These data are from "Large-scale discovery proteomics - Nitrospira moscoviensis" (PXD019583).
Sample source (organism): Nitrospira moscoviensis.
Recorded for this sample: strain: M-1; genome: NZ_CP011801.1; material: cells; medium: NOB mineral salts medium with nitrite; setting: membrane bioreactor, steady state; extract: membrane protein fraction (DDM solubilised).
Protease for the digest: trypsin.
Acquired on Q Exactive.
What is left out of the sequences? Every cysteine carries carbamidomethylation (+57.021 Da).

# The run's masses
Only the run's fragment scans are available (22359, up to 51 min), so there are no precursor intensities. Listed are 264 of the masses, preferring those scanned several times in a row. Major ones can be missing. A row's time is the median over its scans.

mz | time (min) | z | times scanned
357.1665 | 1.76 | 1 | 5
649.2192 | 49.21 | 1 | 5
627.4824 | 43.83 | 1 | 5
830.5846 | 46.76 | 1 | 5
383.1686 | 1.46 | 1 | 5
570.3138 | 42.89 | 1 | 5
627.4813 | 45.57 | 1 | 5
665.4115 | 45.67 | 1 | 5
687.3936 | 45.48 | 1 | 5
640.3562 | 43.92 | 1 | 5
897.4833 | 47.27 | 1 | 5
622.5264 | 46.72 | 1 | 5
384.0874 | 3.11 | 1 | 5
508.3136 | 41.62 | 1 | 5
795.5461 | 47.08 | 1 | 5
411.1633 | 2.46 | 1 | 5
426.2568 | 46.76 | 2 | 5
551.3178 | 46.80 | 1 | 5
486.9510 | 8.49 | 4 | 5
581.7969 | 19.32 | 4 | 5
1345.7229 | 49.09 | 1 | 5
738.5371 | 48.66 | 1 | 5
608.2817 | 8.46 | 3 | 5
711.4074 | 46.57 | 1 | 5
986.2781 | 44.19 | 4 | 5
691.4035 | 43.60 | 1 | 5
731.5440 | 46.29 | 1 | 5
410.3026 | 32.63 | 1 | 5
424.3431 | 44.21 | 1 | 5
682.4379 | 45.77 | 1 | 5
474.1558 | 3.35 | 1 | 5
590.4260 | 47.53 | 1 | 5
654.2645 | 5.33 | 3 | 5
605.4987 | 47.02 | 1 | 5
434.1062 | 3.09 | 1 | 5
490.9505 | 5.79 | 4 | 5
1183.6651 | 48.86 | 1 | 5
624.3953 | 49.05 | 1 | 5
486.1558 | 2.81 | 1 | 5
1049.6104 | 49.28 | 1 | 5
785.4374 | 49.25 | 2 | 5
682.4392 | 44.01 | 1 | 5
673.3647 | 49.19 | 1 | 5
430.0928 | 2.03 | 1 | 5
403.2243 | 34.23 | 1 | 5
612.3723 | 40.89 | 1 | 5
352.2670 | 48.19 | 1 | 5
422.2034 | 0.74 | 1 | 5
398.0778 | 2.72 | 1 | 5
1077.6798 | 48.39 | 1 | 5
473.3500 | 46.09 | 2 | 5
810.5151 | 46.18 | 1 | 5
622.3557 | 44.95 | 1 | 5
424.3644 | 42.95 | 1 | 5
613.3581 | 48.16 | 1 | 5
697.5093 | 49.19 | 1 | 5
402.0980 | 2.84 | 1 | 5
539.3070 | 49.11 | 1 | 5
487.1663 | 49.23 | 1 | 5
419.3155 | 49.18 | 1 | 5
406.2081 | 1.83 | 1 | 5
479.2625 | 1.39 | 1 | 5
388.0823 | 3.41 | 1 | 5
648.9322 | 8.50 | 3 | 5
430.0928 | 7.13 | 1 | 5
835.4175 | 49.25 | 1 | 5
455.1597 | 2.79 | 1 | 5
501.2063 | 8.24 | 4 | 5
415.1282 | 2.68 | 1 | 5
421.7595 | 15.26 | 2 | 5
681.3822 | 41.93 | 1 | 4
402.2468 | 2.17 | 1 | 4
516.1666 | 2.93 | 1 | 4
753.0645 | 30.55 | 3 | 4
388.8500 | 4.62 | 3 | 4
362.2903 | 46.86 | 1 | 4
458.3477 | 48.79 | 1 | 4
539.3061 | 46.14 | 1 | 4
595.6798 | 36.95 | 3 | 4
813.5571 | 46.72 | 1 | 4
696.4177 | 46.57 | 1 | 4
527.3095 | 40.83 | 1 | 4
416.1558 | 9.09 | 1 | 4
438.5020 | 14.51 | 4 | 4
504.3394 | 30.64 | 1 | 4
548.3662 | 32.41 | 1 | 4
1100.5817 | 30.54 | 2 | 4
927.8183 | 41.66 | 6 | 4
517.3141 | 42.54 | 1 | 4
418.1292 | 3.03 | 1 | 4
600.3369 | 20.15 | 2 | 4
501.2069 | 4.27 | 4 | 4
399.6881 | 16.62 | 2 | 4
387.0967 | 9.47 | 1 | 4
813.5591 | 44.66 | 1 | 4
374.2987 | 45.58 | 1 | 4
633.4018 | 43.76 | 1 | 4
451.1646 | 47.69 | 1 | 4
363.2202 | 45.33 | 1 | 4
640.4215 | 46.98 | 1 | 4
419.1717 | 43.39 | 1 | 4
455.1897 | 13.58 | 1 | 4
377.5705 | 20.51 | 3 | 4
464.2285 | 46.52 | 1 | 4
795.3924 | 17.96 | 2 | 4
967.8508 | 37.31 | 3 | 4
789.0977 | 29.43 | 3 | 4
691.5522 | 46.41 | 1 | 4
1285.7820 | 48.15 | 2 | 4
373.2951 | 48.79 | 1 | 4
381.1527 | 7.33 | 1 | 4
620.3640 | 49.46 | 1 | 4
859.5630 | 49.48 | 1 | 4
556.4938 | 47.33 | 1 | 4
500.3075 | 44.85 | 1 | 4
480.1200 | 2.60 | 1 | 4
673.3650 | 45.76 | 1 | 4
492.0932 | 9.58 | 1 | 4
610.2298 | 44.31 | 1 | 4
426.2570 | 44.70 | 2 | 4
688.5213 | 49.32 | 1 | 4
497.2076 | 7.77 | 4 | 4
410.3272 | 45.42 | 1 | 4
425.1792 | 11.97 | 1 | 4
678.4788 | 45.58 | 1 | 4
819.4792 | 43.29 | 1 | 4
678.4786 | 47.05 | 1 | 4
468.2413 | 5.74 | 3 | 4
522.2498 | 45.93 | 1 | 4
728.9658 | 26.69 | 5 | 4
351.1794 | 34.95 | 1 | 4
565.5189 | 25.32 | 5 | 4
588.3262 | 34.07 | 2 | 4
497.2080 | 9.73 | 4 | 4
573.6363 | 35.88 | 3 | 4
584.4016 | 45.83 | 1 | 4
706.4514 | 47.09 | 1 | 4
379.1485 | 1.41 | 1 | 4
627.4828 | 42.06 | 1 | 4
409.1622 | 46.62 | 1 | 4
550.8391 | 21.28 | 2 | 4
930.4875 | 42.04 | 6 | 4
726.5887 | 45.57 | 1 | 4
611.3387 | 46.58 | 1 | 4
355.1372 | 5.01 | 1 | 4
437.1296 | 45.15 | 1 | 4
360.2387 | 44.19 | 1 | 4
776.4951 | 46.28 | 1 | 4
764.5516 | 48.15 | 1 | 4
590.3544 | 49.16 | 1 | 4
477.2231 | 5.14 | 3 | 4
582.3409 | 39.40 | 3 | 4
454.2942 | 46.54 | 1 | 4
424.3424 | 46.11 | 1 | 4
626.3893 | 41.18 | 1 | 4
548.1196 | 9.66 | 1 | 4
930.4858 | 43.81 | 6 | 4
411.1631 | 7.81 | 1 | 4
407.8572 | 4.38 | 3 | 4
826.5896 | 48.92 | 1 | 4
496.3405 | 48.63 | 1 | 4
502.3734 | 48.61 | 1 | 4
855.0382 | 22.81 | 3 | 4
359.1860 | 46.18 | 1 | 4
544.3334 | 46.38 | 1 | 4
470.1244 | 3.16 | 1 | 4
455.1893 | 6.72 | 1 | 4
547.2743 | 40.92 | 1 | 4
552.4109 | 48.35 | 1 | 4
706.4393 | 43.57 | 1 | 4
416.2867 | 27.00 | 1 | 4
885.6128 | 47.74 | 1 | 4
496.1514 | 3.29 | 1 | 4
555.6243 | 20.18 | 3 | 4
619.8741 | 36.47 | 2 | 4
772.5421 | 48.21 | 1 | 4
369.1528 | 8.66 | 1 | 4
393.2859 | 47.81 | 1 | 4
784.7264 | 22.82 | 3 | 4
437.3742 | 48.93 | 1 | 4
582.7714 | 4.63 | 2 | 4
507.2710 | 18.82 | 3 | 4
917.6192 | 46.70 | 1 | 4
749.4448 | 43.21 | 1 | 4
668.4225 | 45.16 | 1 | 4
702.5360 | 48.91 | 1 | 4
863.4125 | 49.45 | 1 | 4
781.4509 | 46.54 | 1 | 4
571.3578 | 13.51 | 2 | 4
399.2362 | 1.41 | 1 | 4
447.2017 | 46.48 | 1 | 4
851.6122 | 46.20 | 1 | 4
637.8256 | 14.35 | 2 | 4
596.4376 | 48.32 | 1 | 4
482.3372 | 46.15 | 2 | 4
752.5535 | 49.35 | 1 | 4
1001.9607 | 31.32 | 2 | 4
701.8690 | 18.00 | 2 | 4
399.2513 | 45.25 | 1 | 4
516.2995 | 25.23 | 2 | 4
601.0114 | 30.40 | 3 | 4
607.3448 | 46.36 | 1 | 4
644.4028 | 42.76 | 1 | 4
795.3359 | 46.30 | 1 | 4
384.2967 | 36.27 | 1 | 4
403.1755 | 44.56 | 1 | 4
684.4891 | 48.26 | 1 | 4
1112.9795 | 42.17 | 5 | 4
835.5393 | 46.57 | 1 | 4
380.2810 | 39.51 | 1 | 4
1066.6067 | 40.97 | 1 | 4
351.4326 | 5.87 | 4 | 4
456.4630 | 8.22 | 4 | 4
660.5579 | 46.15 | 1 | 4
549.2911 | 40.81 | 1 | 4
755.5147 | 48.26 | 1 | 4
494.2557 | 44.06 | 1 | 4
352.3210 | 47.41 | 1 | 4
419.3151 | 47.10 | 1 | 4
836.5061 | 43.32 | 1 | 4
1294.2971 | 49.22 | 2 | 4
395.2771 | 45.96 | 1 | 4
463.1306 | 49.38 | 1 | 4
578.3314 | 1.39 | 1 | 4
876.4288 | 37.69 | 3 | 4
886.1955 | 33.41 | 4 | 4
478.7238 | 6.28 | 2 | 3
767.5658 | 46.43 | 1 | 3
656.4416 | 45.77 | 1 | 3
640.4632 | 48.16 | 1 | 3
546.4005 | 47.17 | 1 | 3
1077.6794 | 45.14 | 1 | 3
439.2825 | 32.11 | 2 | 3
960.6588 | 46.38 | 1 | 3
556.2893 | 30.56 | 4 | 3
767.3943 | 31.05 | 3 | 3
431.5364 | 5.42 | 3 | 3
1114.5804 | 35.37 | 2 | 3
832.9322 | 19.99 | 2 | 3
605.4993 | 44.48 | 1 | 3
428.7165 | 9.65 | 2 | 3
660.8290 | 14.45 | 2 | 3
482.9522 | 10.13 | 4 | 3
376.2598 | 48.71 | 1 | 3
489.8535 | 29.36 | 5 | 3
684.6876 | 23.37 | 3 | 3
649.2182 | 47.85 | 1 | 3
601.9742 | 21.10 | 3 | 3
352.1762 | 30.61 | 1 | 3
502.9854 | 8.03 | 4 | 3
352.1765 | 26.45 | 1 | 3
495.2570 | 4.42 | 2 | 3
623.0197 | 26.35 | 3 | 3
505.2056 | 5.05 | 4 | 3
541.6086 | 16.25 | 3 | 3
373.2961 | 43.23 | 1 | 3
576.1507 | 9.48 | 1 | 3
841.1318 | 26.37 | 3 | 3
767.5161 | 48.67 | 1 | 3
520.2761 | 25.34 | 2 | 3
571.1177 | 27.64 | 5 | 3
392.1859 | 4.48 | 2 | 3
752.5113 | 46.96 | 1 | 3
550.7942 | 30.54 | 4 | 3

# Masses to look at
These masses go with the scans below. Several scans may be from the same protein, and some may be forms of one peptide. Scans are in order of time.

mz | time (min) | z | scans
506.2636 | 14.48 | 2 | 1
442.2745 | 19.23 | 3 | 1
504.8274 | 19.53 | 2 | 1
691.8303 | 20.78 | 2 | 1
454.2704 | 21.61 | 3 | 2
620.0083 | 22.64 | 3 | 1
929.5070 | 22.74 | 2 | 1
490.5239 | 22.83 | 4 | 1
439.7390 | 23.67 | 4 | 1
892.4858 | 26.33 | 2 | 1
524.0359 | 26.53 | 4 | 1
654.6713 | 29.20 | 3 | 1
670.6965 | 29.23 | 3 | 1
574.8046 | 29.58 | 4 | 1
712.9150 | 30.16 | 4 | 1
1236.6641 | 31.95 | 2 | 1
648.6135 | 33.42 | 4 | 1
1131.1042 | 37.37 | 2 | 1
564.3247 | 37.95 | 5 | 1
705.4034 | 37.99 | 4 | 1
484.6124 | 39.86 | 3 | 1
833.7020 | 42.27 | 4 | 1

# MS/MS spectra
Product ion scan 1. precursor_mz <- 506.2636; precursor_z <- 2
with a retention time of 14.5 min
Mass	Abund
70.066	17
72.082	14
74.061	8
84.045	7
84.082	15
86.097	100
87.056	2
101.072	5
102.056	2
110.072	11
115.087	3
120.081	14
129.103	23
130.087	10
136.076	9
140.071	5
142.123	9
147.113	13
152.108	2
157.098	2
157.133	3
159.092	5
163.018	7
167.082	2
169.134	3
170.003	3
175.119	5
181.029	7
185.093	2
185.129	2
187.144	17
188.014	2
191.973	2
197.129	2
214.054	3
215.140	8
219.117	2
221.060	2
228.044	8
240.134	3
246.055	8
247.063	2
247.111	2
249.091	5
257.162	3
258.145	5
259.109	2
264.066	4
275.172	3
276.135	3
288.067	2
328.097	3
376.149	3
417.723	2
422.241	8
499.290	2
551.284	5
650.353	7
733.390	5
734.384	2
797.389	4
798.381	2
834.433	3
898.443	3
Ions assigned: [(86.097, "imm(L/I)"), (129.103, "y(1)-18"), (187.144, "a(2)"), (84.082, "imm(K-17)"), (72.082, "imm(V)"), (120.081, "imm(F)"), (147.113, "y(1)"), (130.087, "y(1)-17"), (215.140, "b(2)"), (74.061, "imm(T)"), (422.241, "y(3)"), (650.353, "y(5)"), (84.045, "imm(E-18)"), (101.072, "imm(Q)"), (551.284, "y(4)"), (733.390, "y(6)-64"), (249.091, "TM[+15.9949] internal"), (258.145, "y(2)-17"), (797.389, "y(6)"), (275.172, "y(2)"), (834.433, "y(7)-64"), (276.135, "FQ internal"), (898.443, "y(7)"), (257.162, "y(2)-18"), (102.056, "imm(E)"), (247.111, "M[+15.9949]V internal"), (197.129, "b(2)-18"), (219.117, "M[+15.9949]V-28 internal")]
Best hit: ITM[+15.9949]VEFQK, 99%

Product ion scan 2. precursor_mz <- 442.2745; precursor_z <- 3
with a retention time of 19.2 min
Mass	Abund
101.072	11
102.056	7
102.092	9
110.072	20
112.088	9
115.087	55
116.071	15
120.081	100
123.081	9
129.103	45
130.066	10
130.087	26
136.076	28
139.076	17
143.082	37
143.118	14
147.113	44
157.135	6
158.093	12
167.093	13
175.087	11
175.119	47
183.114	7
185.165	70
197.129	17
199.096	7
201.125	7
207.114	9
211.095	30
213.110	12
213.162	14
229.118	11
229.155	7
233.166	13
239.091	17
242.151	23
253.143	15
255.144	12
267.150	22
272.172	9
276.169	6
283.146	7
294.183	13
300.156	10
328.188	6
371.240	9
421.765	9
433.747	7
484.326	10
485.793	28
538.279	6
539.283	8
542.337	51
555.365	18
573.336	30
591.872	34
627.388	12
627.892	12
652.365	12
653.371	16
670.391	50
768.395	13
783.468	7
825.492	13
Ions assigned: [(115.087, "a(2)"), (542.337, "y(9)^2"), (175.119, "y(1)"), (143.082, "b(2)"), (591.872, "y(10)^2"), (573.336, "y(5)"), (485.793, "y(8)^2"), (242.151, "b(3)"), (825.492, "y(7)-17"), (627.892, "y(11)^2 iso1"), (627.388, "y(11)^2"), (158.093, "y(1)-17"), (101.072, "imm(Q)"), (112.088, "imm(R-17)"), (421.765, "y(7)^2"), (276.169, "y(2)")]
Best hit: AAVLQLRPLSTR, 99%

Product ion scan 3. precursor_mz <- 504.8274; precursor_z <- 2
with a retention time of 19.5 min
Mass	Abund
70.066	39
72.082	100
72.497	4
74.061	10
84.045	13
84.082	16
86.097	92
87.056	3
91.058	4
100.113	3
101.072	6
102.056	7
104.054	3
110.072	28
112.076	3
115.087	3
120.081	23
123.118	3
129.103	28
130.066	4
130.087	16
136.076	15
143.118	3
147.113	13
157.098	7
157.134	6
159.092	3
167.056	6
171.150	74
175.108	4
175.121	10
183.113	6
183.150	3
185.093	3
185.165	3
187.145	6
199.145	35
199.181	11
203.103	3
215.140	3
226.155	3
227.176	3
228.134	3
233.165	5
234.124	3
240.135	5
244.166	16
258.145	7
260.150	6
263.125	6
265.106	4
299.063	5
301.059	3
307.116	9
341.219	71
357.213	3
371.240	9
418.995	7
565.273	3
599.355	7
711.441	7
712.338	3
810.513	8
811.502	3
Ions assigned: [(72.082, "imm(V)"), (86.097, "imm(L/I)"), (171.150, "a(2)"), (341.219, "y(3)"), (70.066, "imm(P)"), (199.145, "b(2)"), (129.103, "y(1)-18"), (130.087, "y(1)-17"), (84.082, "imm(K-17)"), (244.166, "y(2)"), (147.113, "y(1)"), (199.181, "IL-28 internal"), (810.513, "y(8)"), (711.441, "y(7)"), (258.145, "GSI internal"), (157.098, "VG internal"), (240.135, "GSI-18 internal"), (227.176, "IL internal"), (357.213, "VGSI internal"), (226.155, "y(2)-18")]
Best hit: VVVGSILPPK, 98%

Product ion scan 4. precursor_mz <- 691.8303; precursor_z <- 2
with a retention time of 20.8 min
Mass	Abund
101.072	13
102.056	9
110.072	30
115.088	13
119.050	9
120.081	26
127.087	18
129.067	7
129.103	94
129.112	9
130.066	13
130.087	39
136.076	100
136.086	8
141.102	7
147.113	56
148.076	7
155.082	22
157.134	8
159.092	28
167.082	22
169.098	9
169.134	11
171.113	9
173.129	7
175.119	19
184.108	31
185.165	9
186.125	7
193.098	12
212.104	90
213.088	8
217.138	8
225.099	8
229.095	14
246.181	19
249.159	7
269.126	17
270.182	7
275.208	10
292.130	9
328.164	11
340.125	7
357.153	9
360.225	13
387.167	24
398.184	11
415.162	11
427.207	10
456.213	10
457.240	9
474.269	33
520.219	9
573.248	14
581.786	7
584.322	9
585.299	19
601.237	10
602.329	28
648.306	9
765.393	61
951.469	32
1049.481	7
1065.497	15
Ions assigned: [(136.076, "imm(Y)"), (129.103, "y(1)-18"), (212.104, "PN internal"), (765.393, "y(6)"), (147.113, "y(1)"), (130.087, "y(1)-17"), (474.269, "y(4)"), (951.469, "y(7)"), (184.108, "PN-28 internal"), (602.329, "y(5)"), (159.092, "imm(W)"), (155.082, "GP internal"), (585.299, "y(5)-17"), (246.181, "y(2)"), (127.087, "GP-28 internal"), (269.126, "GPN internal"), (229.095, "NN internal"), (101.072, "imm(Q)"), (360.225, "y(3)"), (193.098, "a(2)"), (398.184, "PNW internal"), (328.164, "NNV internal"), (415.162, "b(4)-17"), (601.237, "b(5)-17"), (292.130, "YQ internal"), (520.219, "YQNN internal"), (357.153, "QNN internal"), (457.240, "y(4)-17"), (581.786, "y(9)^2")]
Best hit: YGPNWYQNNVK, 99%

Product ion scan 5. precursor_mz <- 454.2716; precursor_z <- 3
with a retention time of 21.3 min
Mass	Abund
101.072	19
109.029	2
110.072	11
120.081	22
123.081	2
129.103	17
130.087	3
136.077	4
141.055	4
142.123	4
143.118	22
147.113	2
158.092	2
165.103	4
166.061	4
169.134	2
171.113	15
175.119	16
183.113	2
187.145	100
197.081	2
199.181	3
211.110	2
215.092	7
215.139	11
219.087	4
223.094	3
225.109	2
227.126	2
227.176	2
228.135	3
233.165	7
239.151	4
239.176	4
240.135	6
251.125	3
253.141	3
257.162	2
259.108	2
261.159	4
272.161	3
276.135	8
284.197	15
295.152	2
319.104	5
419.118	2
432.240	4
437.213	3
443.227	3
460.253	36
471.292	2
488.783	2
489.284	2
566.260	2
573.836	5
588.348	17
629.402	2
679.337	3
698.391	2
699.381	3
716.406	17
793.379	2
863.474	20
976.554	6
Ions assigned: [(187.145, "a(2)"), (460.253, "y(4)"), (143.118, "LG-28 internal"), (120.081, "imm(F)"), (863.474, "y(7)"), (101.072, "imm(Q)"), (716.406, "y(6)"), (588.348, "y(5)"), (175.119, "y(1)"), (284.197, "LGL internal"), (171.113, "LG internal"), (215.139, "b(2)"), (276.135, "FQ internal"), (233.165, "LF-28 internal"), (976.554, "y(8)"), (573.836, "y(10)^2"), (432.240, "y(7)^2"), (261.159, "LF internal"), (443.227, "y(4)-17"), (272.161, "b(3)"), (199.181, "LL-28 internal"), (699.381, "y(6)-17"), (489.284, "y(8)^2 iso1"), (698.391, "y(6)-18"), (488.783, "y(8)^2"), (227.176, "LL internal"), (257.162, "QK internal"), (158.092, "y(1)-17")]
Best hit: TLGLLFQKPSTR, 99%

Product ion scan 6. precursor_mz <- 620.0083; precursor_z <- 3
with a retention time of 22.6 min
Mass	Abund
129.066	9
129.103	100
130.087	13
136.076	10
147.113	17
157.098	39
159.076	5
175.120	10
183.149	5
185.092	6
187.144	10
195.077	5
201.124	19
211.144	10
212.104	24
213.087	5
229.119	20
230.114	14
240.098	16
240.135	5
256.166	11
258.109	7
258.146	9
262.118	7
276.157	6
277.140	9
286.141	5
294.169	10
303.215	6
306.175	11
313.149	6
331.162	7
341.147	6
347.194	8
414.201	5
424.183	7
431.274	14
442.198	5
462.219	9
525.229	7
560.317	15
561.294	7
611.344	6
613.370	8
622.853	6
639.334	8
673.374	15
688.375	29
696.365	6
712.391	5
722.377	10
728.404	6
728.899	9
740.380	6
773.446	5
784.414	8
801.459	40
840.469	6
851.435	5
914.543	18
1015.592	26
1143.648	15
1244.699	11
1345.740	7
Ions assigned: [(129.103, "a(2)"), (801.459, "y(6)"), (157.098, "b(2)"), (688.375, "y(5)"), (1015.592, "y(8)"), (212.104, "QT-18 internal"), (229.119, "VE internal"), (201.124, "VE-28 internal"), (914.543, "y(7)"), (147.113, "y(1)"), (240.098, "EQ-18 internal"), (673.374, "y(11)^2"), (560.317, "y(4)"), (1143.648, "y(9)"), (230.114, "QT internal"), (431.274, "y(3)"), (130.087, "y(1)-17"), (1244.699, "y(10)"), (256.166, "b(3)"), (728.899, "y(12)-17^2"), (258.109, "EQ internal"), (1345.740, "y(11)"), (331.162, "QTT internal"), (303.215, "y(2)"), (728.404, "y(12)-18^2"), (313.149, "QTT-18 internal"), (622.853, "y(10)^2")]
Best hit: GVVEQTTQTIIQEQRK, 99%

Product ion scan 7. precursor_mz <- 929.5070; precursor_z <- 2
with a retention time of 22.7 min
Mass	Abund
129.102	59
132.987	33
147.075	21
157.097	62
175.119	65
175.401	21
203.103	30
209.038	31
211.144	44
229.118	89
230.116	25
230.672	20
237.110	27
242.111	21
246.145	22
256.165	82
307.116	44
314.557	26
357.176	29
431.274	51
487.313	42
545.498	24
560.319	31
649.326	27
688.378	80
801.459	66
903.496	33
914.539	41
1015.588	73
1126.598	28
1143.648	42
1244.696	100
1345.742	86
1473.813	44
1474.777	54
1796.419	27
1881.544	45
The same neutral mass as scan 6, at another charge and at about the same time. Shared peaks include scan 6's y(4), y(5), y(6), y(7), y(8), y(9), y(10) and y(11).
Ions assigned: [(1244.696, "y(10)"), (229.118, "VE internal"), (1345.742, "y(11)"), (256.165, "b(3)"), (688.378, "y(5)"), (1015.588, "y(8)"), (801.459, "y(6)"), (157.097, "b(2)"), (129.102, "a(2)"), (431.274, "y(3)"), (1473.813, "y(12)"), (1143.648, "y(9)"), (914.539, "y(7)"), (560.319, "y(4)"), (203.103, "TT internal"), (357.176, "VEQ internal")]
Best hit: GVVEQTTQTIIQEQRK, 99%

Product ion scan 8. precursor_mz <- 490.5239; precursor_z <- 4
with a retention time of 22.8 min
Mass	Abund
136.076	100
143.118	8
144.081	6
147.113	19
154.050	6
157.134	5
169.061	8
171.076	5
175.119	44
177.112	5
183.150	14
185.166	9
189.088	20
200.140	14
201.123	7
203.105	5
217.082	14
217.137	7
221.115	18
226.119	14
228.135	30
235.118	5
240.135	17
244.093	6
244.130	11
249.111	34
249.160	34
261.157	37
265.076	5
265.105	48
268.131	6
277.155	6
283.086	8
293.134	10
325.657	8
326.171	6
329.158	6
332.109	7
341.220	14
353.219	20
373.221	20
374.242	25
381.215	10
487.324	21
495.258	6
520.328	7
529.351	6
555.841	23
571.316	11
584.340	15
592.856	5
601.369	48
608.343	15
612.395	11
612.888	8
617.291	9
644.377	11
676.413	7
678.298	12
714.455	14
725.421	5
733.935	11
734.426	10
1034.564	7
Ions assigned: [(136.076, "imm(Y)"), (175.119, "y(1)"), (249.160, "a(2)"), (555.841, "y(10)^2"), (571.316, "y(5)"), (520.328, "y(9)^2"), (676.413, "y(12)^2"), (332.109, "SED internal"), (277.155, "b(2)")]
Best hit: YLSEDQLAALRKPALDR, 90%

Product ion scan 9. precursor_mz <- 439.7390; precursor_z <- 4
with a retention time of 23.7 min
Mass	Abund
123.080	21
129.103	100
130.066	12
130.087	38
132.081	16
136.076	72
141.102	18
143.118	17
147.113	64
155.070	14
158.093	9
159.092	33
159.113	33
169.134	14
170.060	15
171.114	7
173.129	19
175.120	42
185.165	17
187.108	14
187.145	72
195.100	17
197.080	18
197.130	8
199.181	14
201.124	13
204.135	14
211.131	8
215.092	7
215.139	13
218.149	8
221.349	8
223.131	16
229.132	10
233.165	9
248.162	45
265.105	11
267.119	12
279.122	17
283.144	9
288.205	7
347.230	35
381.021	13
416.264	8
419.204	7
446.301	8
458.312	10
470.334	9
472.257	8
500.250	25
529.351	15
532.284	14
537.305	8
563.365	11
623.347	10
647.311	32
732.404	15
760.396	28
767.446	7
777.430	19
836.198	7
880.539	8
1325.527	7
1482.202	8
Ions assigned: [(129.103, "y(1)-18"), (136.076, "imm(Y)"), (147.113, "y(1)"), (248.162, "y(2)"), (130.087, "y(1)-17"), (347.230, "y(3)"), (647.311, "b(5)"), (760.396, "b(6)"), (500.250, "b(4)"), (732.404, "a(6)"), (215.139, "y(4)-17^2"), (446.301, "y(4)")]
Best hit: LRDDFIKDGYSVVTK, 99%

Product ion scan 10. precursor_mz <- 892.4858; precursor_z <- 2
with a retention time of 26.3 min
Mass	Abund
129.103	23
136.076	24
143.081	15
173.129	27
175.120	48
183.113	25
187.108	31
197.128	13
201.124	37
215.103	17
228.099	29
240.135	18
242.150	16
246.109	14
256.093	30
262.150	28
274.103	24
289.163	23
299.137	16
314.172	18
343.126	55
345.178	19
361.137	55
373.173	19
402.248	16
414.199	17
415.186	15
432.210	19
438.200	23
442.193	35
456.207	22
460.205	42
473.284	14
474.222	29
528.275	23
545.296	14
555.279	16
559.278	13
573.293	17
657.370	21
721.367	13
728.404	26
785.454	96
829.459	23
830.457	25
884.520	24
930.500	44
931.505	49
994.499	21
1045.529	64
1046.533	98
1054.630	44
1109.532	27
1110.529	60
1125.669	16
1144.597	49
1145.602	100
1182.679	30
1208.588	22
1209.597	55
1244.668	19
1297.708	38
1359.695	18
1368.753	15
Ions assigned: [(785.454, "y(7)"), (361.137, "SSAN[+0.9840] internal"), (175.120, "y(1)"), (1054.630, "y(10)"), (1297.708, "y(13)"), (256.093, "SAN[+0.9840]-18 internal"), (1182.679, "y(12)"), (228.099, "SSA-18 internal"), (262.150, "y(2)"), (728.404, "y(15)^2"), (884.520, "y(8)"), (274.103, "SAN[+0.9840] internal"), (345.178, "AVSS internal"), (242.150, "b(3)"), (1125.669, "y(11)"), (143.081, "b(2)"), (1368.753, "y(14)"), (246.109, "SSA internal")]
Best hit: AAVSSAN[+0.9840]GAGLVPVVVESR, 99%

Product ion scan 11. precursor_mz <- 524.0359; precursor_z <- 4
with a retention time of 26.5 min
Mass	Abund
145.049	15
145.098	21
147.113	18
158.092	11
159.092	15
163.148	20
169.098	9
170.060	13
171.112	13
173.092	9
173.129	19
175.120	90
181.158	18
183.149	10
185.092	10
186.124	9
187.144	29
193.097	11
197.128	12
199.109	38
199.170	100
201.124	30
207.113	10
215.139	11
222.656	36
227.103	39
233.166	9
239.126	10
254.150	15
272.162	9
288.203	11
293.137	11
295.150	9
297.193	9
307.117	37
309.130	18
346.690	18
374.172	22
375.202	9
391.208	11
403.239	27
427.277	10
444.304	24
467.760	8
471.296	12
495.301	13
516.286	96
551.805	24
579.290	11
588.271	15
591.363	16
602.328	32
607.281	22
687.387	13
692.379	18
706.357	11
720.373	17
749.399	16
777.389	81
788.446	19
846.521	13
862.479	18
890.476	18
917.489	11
Ions assigned: [(516.286, "y(8)^2"), (175.120, "y(1)"), (777.389, "b(7)"), (227.103, "PE internal"), (199.109, "PE-28 internal"), (222.656, "y(3)^2"), (602.328, "y(10)^2"), (201.124, "SL internal"), (187.144, "LT-28 internal"), (403.239, "y(6)^2"), (444.304, "y(3)"), (551.805, "y(9)^2"), (607.281, "b(5)"), (374.172, "PEF internal"), (145.098, "TA-28 internal"), (788.446, "y(6)-17"), (173.129, "SL-28 internal"), (890.476, "b(8)"), (862.479, "a(8)"), (720.373, "b(6)"), (749.399, "a(7)"), (588.271, "PEFVD internal"), (254.150, "GLT-18 internal"), (687.387, "y(12)^2"), (171.112, "LG internal"), (197.128, "LT-18 internal"), (158.092, "y(1)-17"), (917.489, "y(7)-17"), (215.139, "LT internal"), (579.290, "a(5)"), (391.208, "b(3)"), (427.277, "y(3)-17"), (207.113, "a(2)"), (272.162, "GLT internal"), (173.092, "TA internal"), (169.098, "AP internal"), (467.760, "y(7)^2")]
Best hit: AYRESLGLTAPEFVDLRR, 99%

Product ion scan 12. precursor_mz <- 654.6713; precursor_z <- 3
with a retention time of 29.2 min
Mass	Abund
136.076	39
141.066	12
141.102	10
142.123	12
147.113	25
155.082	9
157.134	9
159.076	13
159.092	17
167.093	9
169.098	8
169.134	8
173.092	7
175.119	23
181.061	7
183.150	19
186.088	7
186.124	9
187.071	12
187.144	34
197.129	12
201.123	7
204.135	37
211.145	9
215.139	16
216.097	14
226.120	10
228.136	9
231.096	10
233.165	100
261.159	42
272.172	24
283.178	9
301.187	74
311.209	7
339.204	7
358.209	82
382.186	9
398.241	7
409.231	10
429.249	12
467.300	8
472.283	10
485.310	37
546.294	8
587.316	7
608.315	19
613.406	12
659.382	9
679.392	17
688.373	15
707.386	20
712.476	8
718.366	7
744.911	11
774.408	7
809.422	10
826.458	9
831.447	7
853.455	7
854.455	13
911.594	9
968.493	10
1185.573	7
Ions assigned: [(358.209, "y(3)-17"), (175.119, "y(1)"), (688.373, "y(12)^2"), (159.076, "a(2)"), (429.249, "y(8)^2"), (187.071, "b(2)"), (744.911, "y(13)^2"), (809.422, "y(14)^2"), (472.283, "y(4)"), (228.136, "y(4)-17^2")]
Best hit: ADASEIFELETAGRPSLR, 90%

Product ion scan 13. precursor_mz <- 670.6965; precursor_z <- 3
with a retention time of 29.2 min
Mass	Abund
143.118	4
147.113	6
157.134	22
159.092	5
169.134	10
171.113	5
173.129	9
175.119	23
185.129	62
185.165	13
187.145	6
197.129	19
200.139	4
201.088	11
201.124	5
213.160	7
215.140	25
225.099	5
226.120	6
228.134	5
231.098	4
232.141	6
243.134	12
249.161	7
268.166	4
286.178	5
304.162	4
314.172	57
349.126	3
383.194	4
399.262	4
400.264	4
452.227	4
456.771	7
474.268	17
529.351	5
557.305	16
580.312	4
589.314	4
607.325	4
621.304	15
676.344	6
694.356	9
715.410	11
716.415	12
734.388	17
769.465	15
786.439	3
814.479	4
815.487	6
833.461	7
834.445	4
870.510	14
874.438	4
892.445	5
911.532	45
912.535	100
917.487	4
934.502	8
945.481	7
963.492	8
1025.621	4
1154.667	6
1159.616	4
Ions assigned: [(215.140, "a(2)"), (175.119, "y(1)"), (734.388, "y(6)"), (474.268, "y(4)"), (557.305, "y(5)-64"), (621.304, "y(5)"), (870.510, "y(8)-64"), (243.134, "b(2)"), (694.356, "b(6)"), (934.502, "y(8)"), (963.492, "b(9)"), (945.481, "b(9)-18"), (833.461, "y(7)"), (676.344, "b(6)-18"), (286.178, "TAL internal"), (874.438, "b(8)-18"), (268.166, "TAL-18 internal"), (580.312, "b(11)-18^2"), (304.162, "y(2)"), (452.227, "VQHS internal"), (607.325, "b(5)"), (1159.616, "b(11)-18"), (589.314, "b(11)^2"), (917.487, "y(8)-17")]
Best hit: EIVQHSPTALTVIM[+15.9949]GLER, 99%
Apparently also in the isolation window: IAEIPVGEALIGR/2 at m/z 669.39, with b(2) 185.129, y(2) 232.141, b(3) 314.172, y(5) 529.351, y(7) 715.410, y(8) 814.479, y(9) 911.532

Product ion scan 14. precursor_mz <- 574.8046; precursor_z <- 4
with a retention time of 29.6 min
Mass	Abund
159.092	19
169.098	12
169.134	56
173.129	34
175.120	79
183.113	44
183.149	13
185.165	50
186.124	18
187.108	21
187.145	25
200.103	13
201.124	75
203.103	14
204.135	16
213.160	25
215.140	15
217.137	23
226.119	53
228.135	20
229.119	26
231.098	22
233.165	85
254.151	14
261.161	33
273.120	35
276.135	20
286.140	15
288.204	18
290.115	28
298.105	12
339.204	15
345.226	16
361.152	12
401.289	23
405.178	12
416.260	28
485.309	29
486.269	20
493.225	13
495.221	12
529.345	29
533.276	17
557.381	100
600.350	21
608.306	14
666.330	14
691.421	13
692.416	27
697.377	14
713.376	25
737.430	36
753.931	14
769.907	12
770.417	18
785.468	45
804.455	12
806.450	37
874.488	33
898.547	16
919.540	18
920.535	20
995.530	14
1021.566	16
Ions assigned: [(233.165, "a(2)"), (737.430, "y(6)"), (261.161, "b(2)"), (874.488, "y(7)"), (713.376, "y(11)^2"), (533.276, "b(5)"), (1021.566, "y(8)"), (769.907, "y(12)^2")]
Best hit: FLTGNPQLFQEFHSAYLRK, 90%

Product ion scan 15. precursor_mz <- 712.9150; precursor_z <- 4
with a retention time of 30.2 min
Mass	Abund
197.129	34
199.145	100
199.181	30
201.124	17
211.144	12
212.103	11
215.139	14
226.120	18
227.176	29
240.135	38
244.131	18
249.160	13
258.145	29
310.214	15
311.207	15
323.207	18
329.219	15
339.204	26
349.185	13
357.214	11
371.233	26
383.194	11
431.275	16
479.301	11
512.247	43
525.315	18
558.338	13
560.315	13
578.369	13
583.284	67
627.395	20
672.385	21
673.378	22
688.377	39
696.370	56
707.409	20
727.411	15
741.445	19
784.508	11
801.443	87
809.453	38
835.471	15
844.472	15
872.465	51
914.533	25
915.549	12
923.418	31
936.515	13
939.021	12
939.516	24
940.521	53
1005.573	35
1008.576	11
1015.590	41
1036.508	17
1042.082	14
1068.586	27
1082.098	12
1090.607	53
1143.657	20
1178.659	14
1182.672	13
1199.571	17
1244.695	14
Ions assigned: [(199.145, "b(2)"), (1090.607, "y(19)^2"), (1015.590, "y(8)"), (688.377, "y(5)"), (240.135, "GSI-18 internal"), (258.145, "GSI internal"), (339.204, "y(8)^3"), (914.533, "y(7)"), (673.378, "y(11)^2"), (1143.657, "y(9)"), (226.120, "VGS-18 internal"), (244.131, "VGS internal"), (323.207, "PPK internal"), (431.275, "y(3)"), (727.411, "y(19)^3"), (1244.695, "y(10)"), (1042.082, "y(18)^2"), (560.315, "y(4)"), (578.369, "PPKGVV internal"), (1082.098, "y(19)-17^2"), (357.214, "VGSI internal"), (479.301, "PPKGV internal")]
Best hit: VVVGSILPPKGVVEQTTQTIIQEQRK picked at isotope +1, 90%

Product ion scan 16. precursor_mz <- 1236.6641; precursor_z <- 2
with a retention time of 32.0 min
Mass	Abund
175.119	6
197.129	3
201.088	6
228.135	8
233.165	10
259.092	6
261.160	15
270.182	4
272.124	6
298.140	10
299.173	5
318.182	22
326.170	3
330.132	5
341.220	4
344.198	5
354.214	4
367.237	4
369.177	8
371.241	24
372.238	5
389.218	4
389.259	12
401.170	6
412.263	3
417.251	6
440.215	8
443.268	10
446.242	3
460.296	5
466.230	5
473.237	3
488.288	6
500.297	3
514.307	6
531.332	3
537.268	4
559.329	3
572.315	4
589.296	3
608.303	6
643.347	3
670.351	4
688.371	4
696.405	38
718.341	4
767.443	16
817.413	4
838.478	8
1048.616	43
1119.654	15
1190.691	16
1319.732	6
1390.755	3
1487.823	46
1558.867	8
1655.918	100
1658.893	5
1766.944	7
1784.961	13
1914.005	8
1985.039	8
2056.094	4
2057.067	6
Ions assigned: [(1655.918, "y(17)"), (1487.823, "y(15)"), (1048.616, "y(10)"), (696.405, "y(6)"), (371.241, "y(3)"), (318.182, "b(3)"), (1190.691, "y(12)"), (767.443, "y(7)"), (261.160, "b(2)"), (1119.654, "y(11)"), (1784.961, "y(18)"), (233.165, "a(2)"), (298.140, "EPA internal"), (440.215, "PAEAA internal"), (1558.867, "y(16)"), (369.177, "APAE internal"), (1985.039, "y(20)"), (1914.005, "y(19)"), (228.135, "GVA internal"), (838.478, "y(8)"), (1766.944, "y(18)-18"), (1319.732, "y(13)"), (272.124, "AAE internal"), (175.119, "y(1)"), (417.251, "b(4)"), (201.088, "AE internal"), (259.092, "EE internal"), (401.170, "AAEE internal"), (488.288, "b(5)"), (299.173, "GVAA internal"), (460.296, "a(5)"), (330.132, "AEE internal"), (466.230, "PAPAE internal"), (341.220, "LGVA internal"), (817.413, "b(8)"), (354.214, "y(3)-17"), (670.351, "b(7)-18"), (688.371, "b(7)"), (2056.094, "y(21)"), (270.182, "LGV internal"), (537.268, "PAPAEA internal"), (531.332, "a(6)"), (559.329, "b(6)"), (197.129, "PV internal"), (326.170, "PVE internal")]
Best hit: FLGVAAEEPAPAEAAPLAAPVEPVR, 99%

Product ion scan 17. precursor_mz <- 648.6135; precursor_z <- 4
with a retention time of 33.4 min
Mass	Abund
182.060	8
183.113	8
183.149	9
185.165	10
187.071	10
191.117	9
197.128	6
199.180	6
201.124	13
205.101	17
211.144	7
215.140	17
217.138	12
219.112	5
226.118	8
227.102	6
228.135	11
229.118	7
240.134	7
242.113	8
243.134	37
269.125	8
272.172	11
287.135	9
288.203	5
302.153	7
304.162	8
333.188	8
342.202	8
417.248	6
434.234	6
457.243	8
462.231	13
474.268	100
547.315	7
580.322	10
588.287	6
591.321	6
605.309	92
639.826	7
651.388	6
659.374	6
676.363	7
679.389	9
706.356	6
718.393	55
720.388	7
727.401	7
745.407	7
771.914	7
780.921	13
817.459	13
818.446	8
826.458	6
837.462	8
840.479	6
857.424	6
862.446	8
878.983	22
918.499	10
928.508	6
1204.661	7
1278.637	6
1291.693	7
Ions assigned: [(474.268, "y(4)"), (605.309, "y(5)"), (718.393, "y(6)"), (243.134, "b(2)"), (878.983, "b(16)-18^2"), (215.140, "a(2)"), (817.459, "y(7)"), (201.124, "TV internal"), (780.921, "b(14)^2"), (228.135, "VQ internal"), (918.499, "y(8)"), (287.135, "y(2)-17"), (342.202, "b(3)"), (304.162, "y(2)"), (183.113, "TV-18 internal"), (457.243, "y(4)-17"), (837.462, "b(15)^2"), (1204.661, "b(10)"), (727.401, "b(6)"), (229.118, "EV internal"), (745.407, "b(13)^2"), (1291.693, "b(11)"), (302.153, "IMG internal"), (771.914, "b(14)-18^2"), (417.248, "y(3)"), (840.479, "b(7)"), (588.287, "y(5)-17"), (928.508, "b(17)-18^2")]
Best hit: IEVQKEIVQHSPTALTVIMGLER, 99%

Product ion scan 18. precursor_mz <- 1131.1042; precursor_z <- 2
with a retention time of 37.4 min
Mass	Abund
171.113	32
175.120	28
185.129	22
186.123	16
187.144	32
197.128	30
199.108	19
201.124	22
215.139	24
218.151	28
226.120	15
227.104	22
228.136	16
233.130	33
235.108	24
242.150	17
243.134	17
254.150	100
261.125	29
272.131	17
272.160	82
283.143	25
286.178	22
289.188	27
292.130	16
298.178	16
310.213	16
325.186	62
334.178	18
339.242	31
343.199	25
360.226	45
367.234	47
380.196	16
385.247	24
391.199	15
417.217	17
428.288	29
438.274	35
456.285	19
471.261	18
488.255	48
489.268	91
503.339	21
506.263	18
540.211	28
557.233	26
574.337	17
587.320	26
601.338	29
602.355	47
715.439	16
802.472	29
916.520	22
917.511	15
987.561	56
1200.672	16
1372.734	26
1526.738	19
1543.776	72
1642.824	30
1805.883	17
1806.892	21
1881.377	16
Ions assigned: [(254.150, "b(3)-18"), (489.268, "y(5)"), (272.160, "b(3)"), (1543.776, "y(16)"), (987.561, "y(10)"), (602.355, "y(6)"), (367.234, "b(4)-18"), (360.226, "y(4)"), (438.274, "b(5)-18"), (171.113, "b(2)"), (187.144, "LT-28 internal"), (197.128, "LT-18 internal"), (1642.824, "y(17)"), (428.288, "a(5)"), (802.472, "y(8)"), (601.338, "b(6)-18"), (218.151, "y(2)"), (289.188, "y(3)"), (343.199, "y(4)-17"), (235.108, "AY internal"), (215.139, "LT internal"), (385.247, "b(4)"), (286.178, "TIA internal"), (185.129, "IA internal"), (201.124, "y(2)-17"), (916.520, "y(9)"), (456.285, "b(5)"), (1526.738, "y(16)-17"), (334.178, "AYV internal"), (471.261, "y(5)-18"), (243.134, "IE internal"), (1200.672, "y(12)"), (715.439, "y(7)"), (391.199, "AYVG internal")]
Best hit: GLTIAYVGDGNNVANSLIEAAAK, 90%

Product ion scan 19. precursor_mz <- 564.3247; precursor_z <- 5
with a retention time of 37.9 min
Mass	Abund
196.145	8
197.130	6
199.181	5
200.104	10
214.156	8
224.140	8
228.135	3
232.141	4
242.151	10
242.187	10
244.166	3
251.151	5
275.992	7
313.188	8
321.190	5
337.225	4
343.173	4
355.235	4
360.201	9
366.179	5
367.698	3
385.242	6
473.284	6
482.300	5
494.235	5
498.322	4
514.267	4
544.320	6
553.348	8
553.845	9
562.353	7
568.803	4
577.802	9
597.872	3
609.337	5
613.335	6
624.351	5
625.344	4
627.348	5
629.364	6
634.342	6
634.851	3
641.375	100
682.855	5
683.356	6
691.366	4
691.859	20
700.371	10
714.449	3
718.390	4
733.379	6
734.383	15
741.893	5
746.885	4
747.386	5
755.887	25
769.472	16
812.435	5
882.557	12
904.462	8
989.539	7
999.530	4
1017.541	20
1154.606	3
Ions assigned: [(641.375, "y(6)"), (755.887, "b(12)^2"), (1017.541, "b(8)"), (691.859, "b(11)^2"), (769.472, "y(7)"), (882.557, "y(8)"), (200.104, "AQ internal"), (242.187, "LK internal"), (242.151, "QL internal"), (553.845, "y(10)-17^2"), (360.201, "y(3)"), (577.802, "b(9)^2"), (904.462, "b(7)"), (313.188, "QLA internal"), (214.156, "QL-28 internal"), (989.539, "a(8)"), (562.353, "y(10)^2"), (544.320, "y(5)"), (683.356, "b(11)-17^2"), (473.284, "y(4)"), (385.242, "y(7)^2"), (634.342, "b(10)^2"), (494.235, "HLDQ internal"), (747.386, "b(12)-17^2"), (624.351, "y(6)-17"), (812.435, "b(13)^2"), (682.855, "b(11)-18^2"), (609.337, "b(5)-18"), (627.348, "b(5)"), (366.179, "HLD internal"), (251.151, "IH internal"), (321.190, "y(6)^2"), (498.322, "y(9)^2"), (232.141, "y(2)"), (343.173, "y(3)-17"), (355.235, "QLL internal"), (514.267, "b(4)"), (999.530, "b(8)-18"), (625.344, "b(10)-18^2"), (746.885, "b(12)-18^2"), (568.803, "b(9)-18^2"), (597.872, "y(11)^2"), (228.135, "NI internal"), (1154.606, "b(9)")]
Best hit: ELRDIYNIHLDQLAQLLKPALQGR, 99%

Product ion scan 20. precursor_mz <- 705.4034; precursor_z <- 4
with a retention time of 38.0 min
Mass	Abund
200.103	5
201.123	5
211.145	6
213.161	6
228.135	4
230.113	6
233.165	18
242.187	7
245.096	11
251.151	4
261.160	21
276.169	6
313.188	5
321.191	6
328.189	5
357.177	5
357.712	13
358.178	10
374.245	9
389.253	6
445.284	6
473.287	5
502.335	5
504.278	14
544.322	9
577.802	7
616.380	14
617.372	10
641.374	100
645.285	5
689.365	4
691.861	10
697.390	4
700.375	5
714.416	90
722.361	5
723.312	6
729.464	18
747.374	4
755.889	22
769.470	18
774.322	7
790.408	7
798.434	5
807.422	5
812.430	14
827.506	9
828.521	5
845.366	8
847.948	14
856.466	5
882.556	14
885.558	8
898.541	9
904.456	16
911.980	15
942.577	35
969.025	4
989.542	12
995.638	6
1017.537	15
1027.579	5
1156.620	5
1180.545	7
Ions assigned: [(641.374, "y(6)"), (755.889, "b(12)^2"), (769.470, "y(7)"), (904.456, "b(7)"), (1017.537, "b(8)"), (911.980, "b(15)^2"), (847.948, "b(14)^2"), (812.430, "b(13)^2"), (882.556, "y(8)"), (989.542, "a(8)"), (691.861, "b(11)^2"), (544.322, "y(5)"), (577.802, "b(9)^2"), (790.408, "b(6)"), (321.191, "y(6)^2"), (995.638, "y(9)"), (357.177, "LDQ internal"), (473.287, "y(4)"), (313.188, "QLA internal"), (747.374, "b(12)-17^2")]
Best hit: ELRDIYNIHLDQLAQLLKPALQGR picked at isotope +1, 99%

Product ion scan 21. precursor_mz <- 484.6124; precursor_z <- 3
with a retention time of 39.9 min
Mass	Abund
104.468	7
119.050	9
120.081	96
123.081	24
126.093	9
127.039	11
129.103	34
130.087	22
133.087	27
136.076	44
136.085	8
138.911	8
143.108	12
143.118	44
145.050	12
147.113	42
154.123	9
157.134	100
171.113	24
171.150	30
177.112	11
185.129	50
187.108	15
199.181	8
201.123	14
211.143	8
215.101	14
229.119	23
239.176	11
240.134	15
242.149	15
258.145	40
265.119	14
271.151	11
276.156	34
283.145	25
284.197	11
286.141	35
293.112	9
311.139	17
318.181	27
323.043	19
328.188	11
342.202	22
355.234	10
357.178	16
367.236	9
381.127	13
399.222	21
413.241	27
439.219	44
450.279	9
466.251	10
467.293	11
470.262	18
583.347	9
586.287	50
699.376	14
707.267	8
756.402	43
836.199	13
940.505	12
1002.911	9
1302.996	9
Ions assigned: [(157.134, "a(2)"), (120.081, "imm(F)"), (586.287, "y(4)"), (185.129, "b(2)"), (143.118, "VA-28 internal"), (439.219, "y(3)"), (136.076, "imm(Y)"), (756.402, "y(6)"), (147.113, "y(1)"), (258.145, "y(2)-18"), (286.141, "DVA internal"), (276.156, "y(2)"), (129.103, "y(1)-18"), (318.181, "GLF internal"), (413.241, "b(4)"), (283.145, "FY-28 internal"), (171.113, "VA internal"), (229.119, "LD internal"), (130.087, "y(1)-17"), (342.202, "LLD internal"), (399.222, "LDVA internal"), (311.139, "FY internal"), (187.108, "DV-28 internal"), (242.149, "ALG internal"), (215.101, "DV internal"), (699.376, "y(5)"), (201.123, "LD-28 internal"), (265.119, "YE-28 internal"), (940.505, "y(8)"), (328.188, "LDV internal"), (284.197, "VAL internal"), (355.234, "ALGL internal"), (583.347, "b(6)"), (293.112, "YE internal")]
Best hit: ALLDVALGLFYEK, 99%

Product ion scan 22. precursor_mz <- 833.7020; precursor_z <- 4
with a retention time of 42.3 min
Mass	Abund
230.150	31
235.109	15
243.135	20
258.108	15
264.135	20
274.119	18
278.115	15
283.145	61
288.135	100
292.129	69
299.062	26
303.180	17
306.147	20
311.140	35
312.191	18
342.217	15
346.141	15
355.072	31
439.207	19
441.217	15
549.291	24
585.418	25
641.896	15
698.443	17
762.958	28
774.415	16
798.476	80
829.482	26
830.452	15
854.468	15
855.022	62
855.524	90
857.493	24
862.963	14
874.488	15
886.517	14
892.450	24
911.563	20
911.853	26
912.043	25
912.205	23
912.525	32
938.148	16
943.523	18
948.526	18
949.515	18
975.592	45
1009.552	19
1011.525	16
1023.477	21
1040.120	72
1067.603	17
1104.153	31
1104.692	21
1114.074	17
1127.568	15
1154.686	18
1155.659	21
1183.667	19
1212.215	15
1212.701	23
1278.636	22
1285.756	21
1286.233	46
Ions assigned: [(288.135, "b(3)-18"), (855.524, "y(15)^2 iso1"), (798.476, "y(14)^2"), (1040.120, "y(18)^2"), (855.022, "y(15)^2"), (975.592, "y(17)^2"), (1104.153, "y(19)^2"), (762.958, "y(13)^2"), (911.853, "y(23)^3"), (585.418, "y(5)"), (857.493, "y(22)^3"), (1285.756, "y(22)^2"), (911.563, "y(16)^2"), (306.147, "b(3)"), (1154.686, "y(20)^2"), (698.443, "y(12)^2"), (1212.215, "y(21)^2"), (641.896, "y(11)^2"), (342.217, "y(3)-17")]
Best hit: GTFYQYFDTKEQLLAELLREGLELLLAR picked at isotope +2, 90% or GTFYQ[+0.9840]YFDTKEQLLAELLREGLELLLAR picked at isotope +1, 5%

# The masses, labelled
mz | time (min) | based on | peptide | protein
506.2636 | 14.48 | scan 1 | ITM[+15.9949]VEFQK | Band 7 domain-containing protein (A0A0K2G9F0)
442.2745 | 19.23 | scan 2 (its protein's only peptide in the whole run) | AAVLQLRPLSTR | ATPase (AAA+ superfamily) (A0A0K2GH46) (rests on one peptide)
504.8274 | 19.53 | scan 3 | VVVGSILPPK | Band 7 domain-containing protein (A0A0K2G9F0)
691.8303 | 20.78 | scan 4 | YGPNWYQNNVK | Band 7 domain-containing protein (A0A0K2G9F0)
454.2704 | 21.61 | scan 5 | TLGLLFQKPSTR | argF
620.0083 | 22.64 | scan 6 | GVVEQTTQTIIQEQRK | Band 7 domain-containing protein (A0A0K2G9F0)
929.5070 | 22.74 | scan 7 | GVVEQTTQTIIQEQRK | Band 7 domain-containing protein (A0A0K2G9F0)
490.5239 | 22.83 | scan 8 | YLSEDQLAALRKPALDR | Putative Universal stress protein (A0A0K2GH07)
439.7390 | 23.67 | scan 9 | LRDDFIKDGYSVVTK | Putative Universal stress protein (A0A0K2GH07)
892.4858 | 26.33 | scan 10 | AAVSSAN[+0.9840]GAGLVPVVVESR | HTH tetR-type domain-containing protein (A0A0K2GH27)
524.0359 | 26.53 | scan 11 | AYRESLGLTAPEFVDLRR | Band 7 domain-containing protein (A0A0K2G9F0)
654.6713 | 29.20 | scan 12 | ADASEIFELETAGRPSLR | Lipoprotein (A0A0K2GK38)
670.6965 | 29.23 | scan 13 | EIVQHSPTALTVIM[+15.9949]GLER | Band 7 domain-containing protein (A0A0K2G9F0)
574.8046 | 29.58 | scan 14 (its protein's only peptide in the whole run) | FLTGNPQLFQEFHSAYLRK | glnD (rests on one peptide)
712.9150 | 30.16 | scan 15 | VVVGSILPPKGVVEQTTQTIIQEQRK picked at isotope +1 | Band 7 domain-containing protein (A0A0K2G9F0)
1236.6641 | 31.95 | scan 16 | FLGVAAEEPAPAEAAPLAAPVEPVR | Uncharacterized protein (A0A0K2G6M7)
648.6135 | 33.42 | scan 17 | IEVQKEIVQHSPTALTVIMGLER | Band 7 domain-containing protein (A0A0K2G9F0)
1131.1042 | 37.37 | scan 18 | GLTIAYVGDGNNVANSLIEAAAK | argF
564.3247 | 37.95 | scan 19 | ELRDIYNIHLDQLAQLLKPALQGR | HTH tetR-type domain-containing protein (A0A0K2GH27)
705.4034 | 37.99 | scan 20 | ELRDIYNIHLDQLAQLLKPALQGR picked at isotope +1 | HTH tetR-type domain-containing protein (A0A0K2GH27)
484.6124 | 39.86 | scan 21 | ALLDVALGLFYEK | HTH tetR-type domain-containing protein (A0A0K2GH27)
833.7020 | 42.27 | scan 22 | GTFYQYFDTKEQLLAELLREGLELLLAR picked at isotope +2 | HTH tetR-type domain-containing protein (A0A0K2GH27)

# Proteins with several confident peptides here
- Scans 1, 3, 4, 6, 7, 11, 13, 15 and 17: 8 peptides of Band 7 domain-containing protein (NITMOv2_1147, A0A0K2G9F0). These scans cover residues 111-121, 175-208 and 226-266 of its 278 residues.
- Scans 5 and 18: 2 peptides of Ornithine carbamoyltransferase (argF, A0A0K2G776). These scans cover residues 56-67 and 163-185 of its 325 residues.
- Scans 8 and 9: 2 peptides of Putative Universal stress protein (NITMOv2_3861, A0A0K2GH07). These scans cover residues 203-219 and 227-241 of its 299 residues.
- Scans 10, 19, 20, 21 and 22: 4 peptides of HTH tetR-type domain-containing protein (NITMOv2_3878, A0A0K2GH27). These scans cover residues 24-36, 55-82, 85-103 and 133-156 of its 209 residues.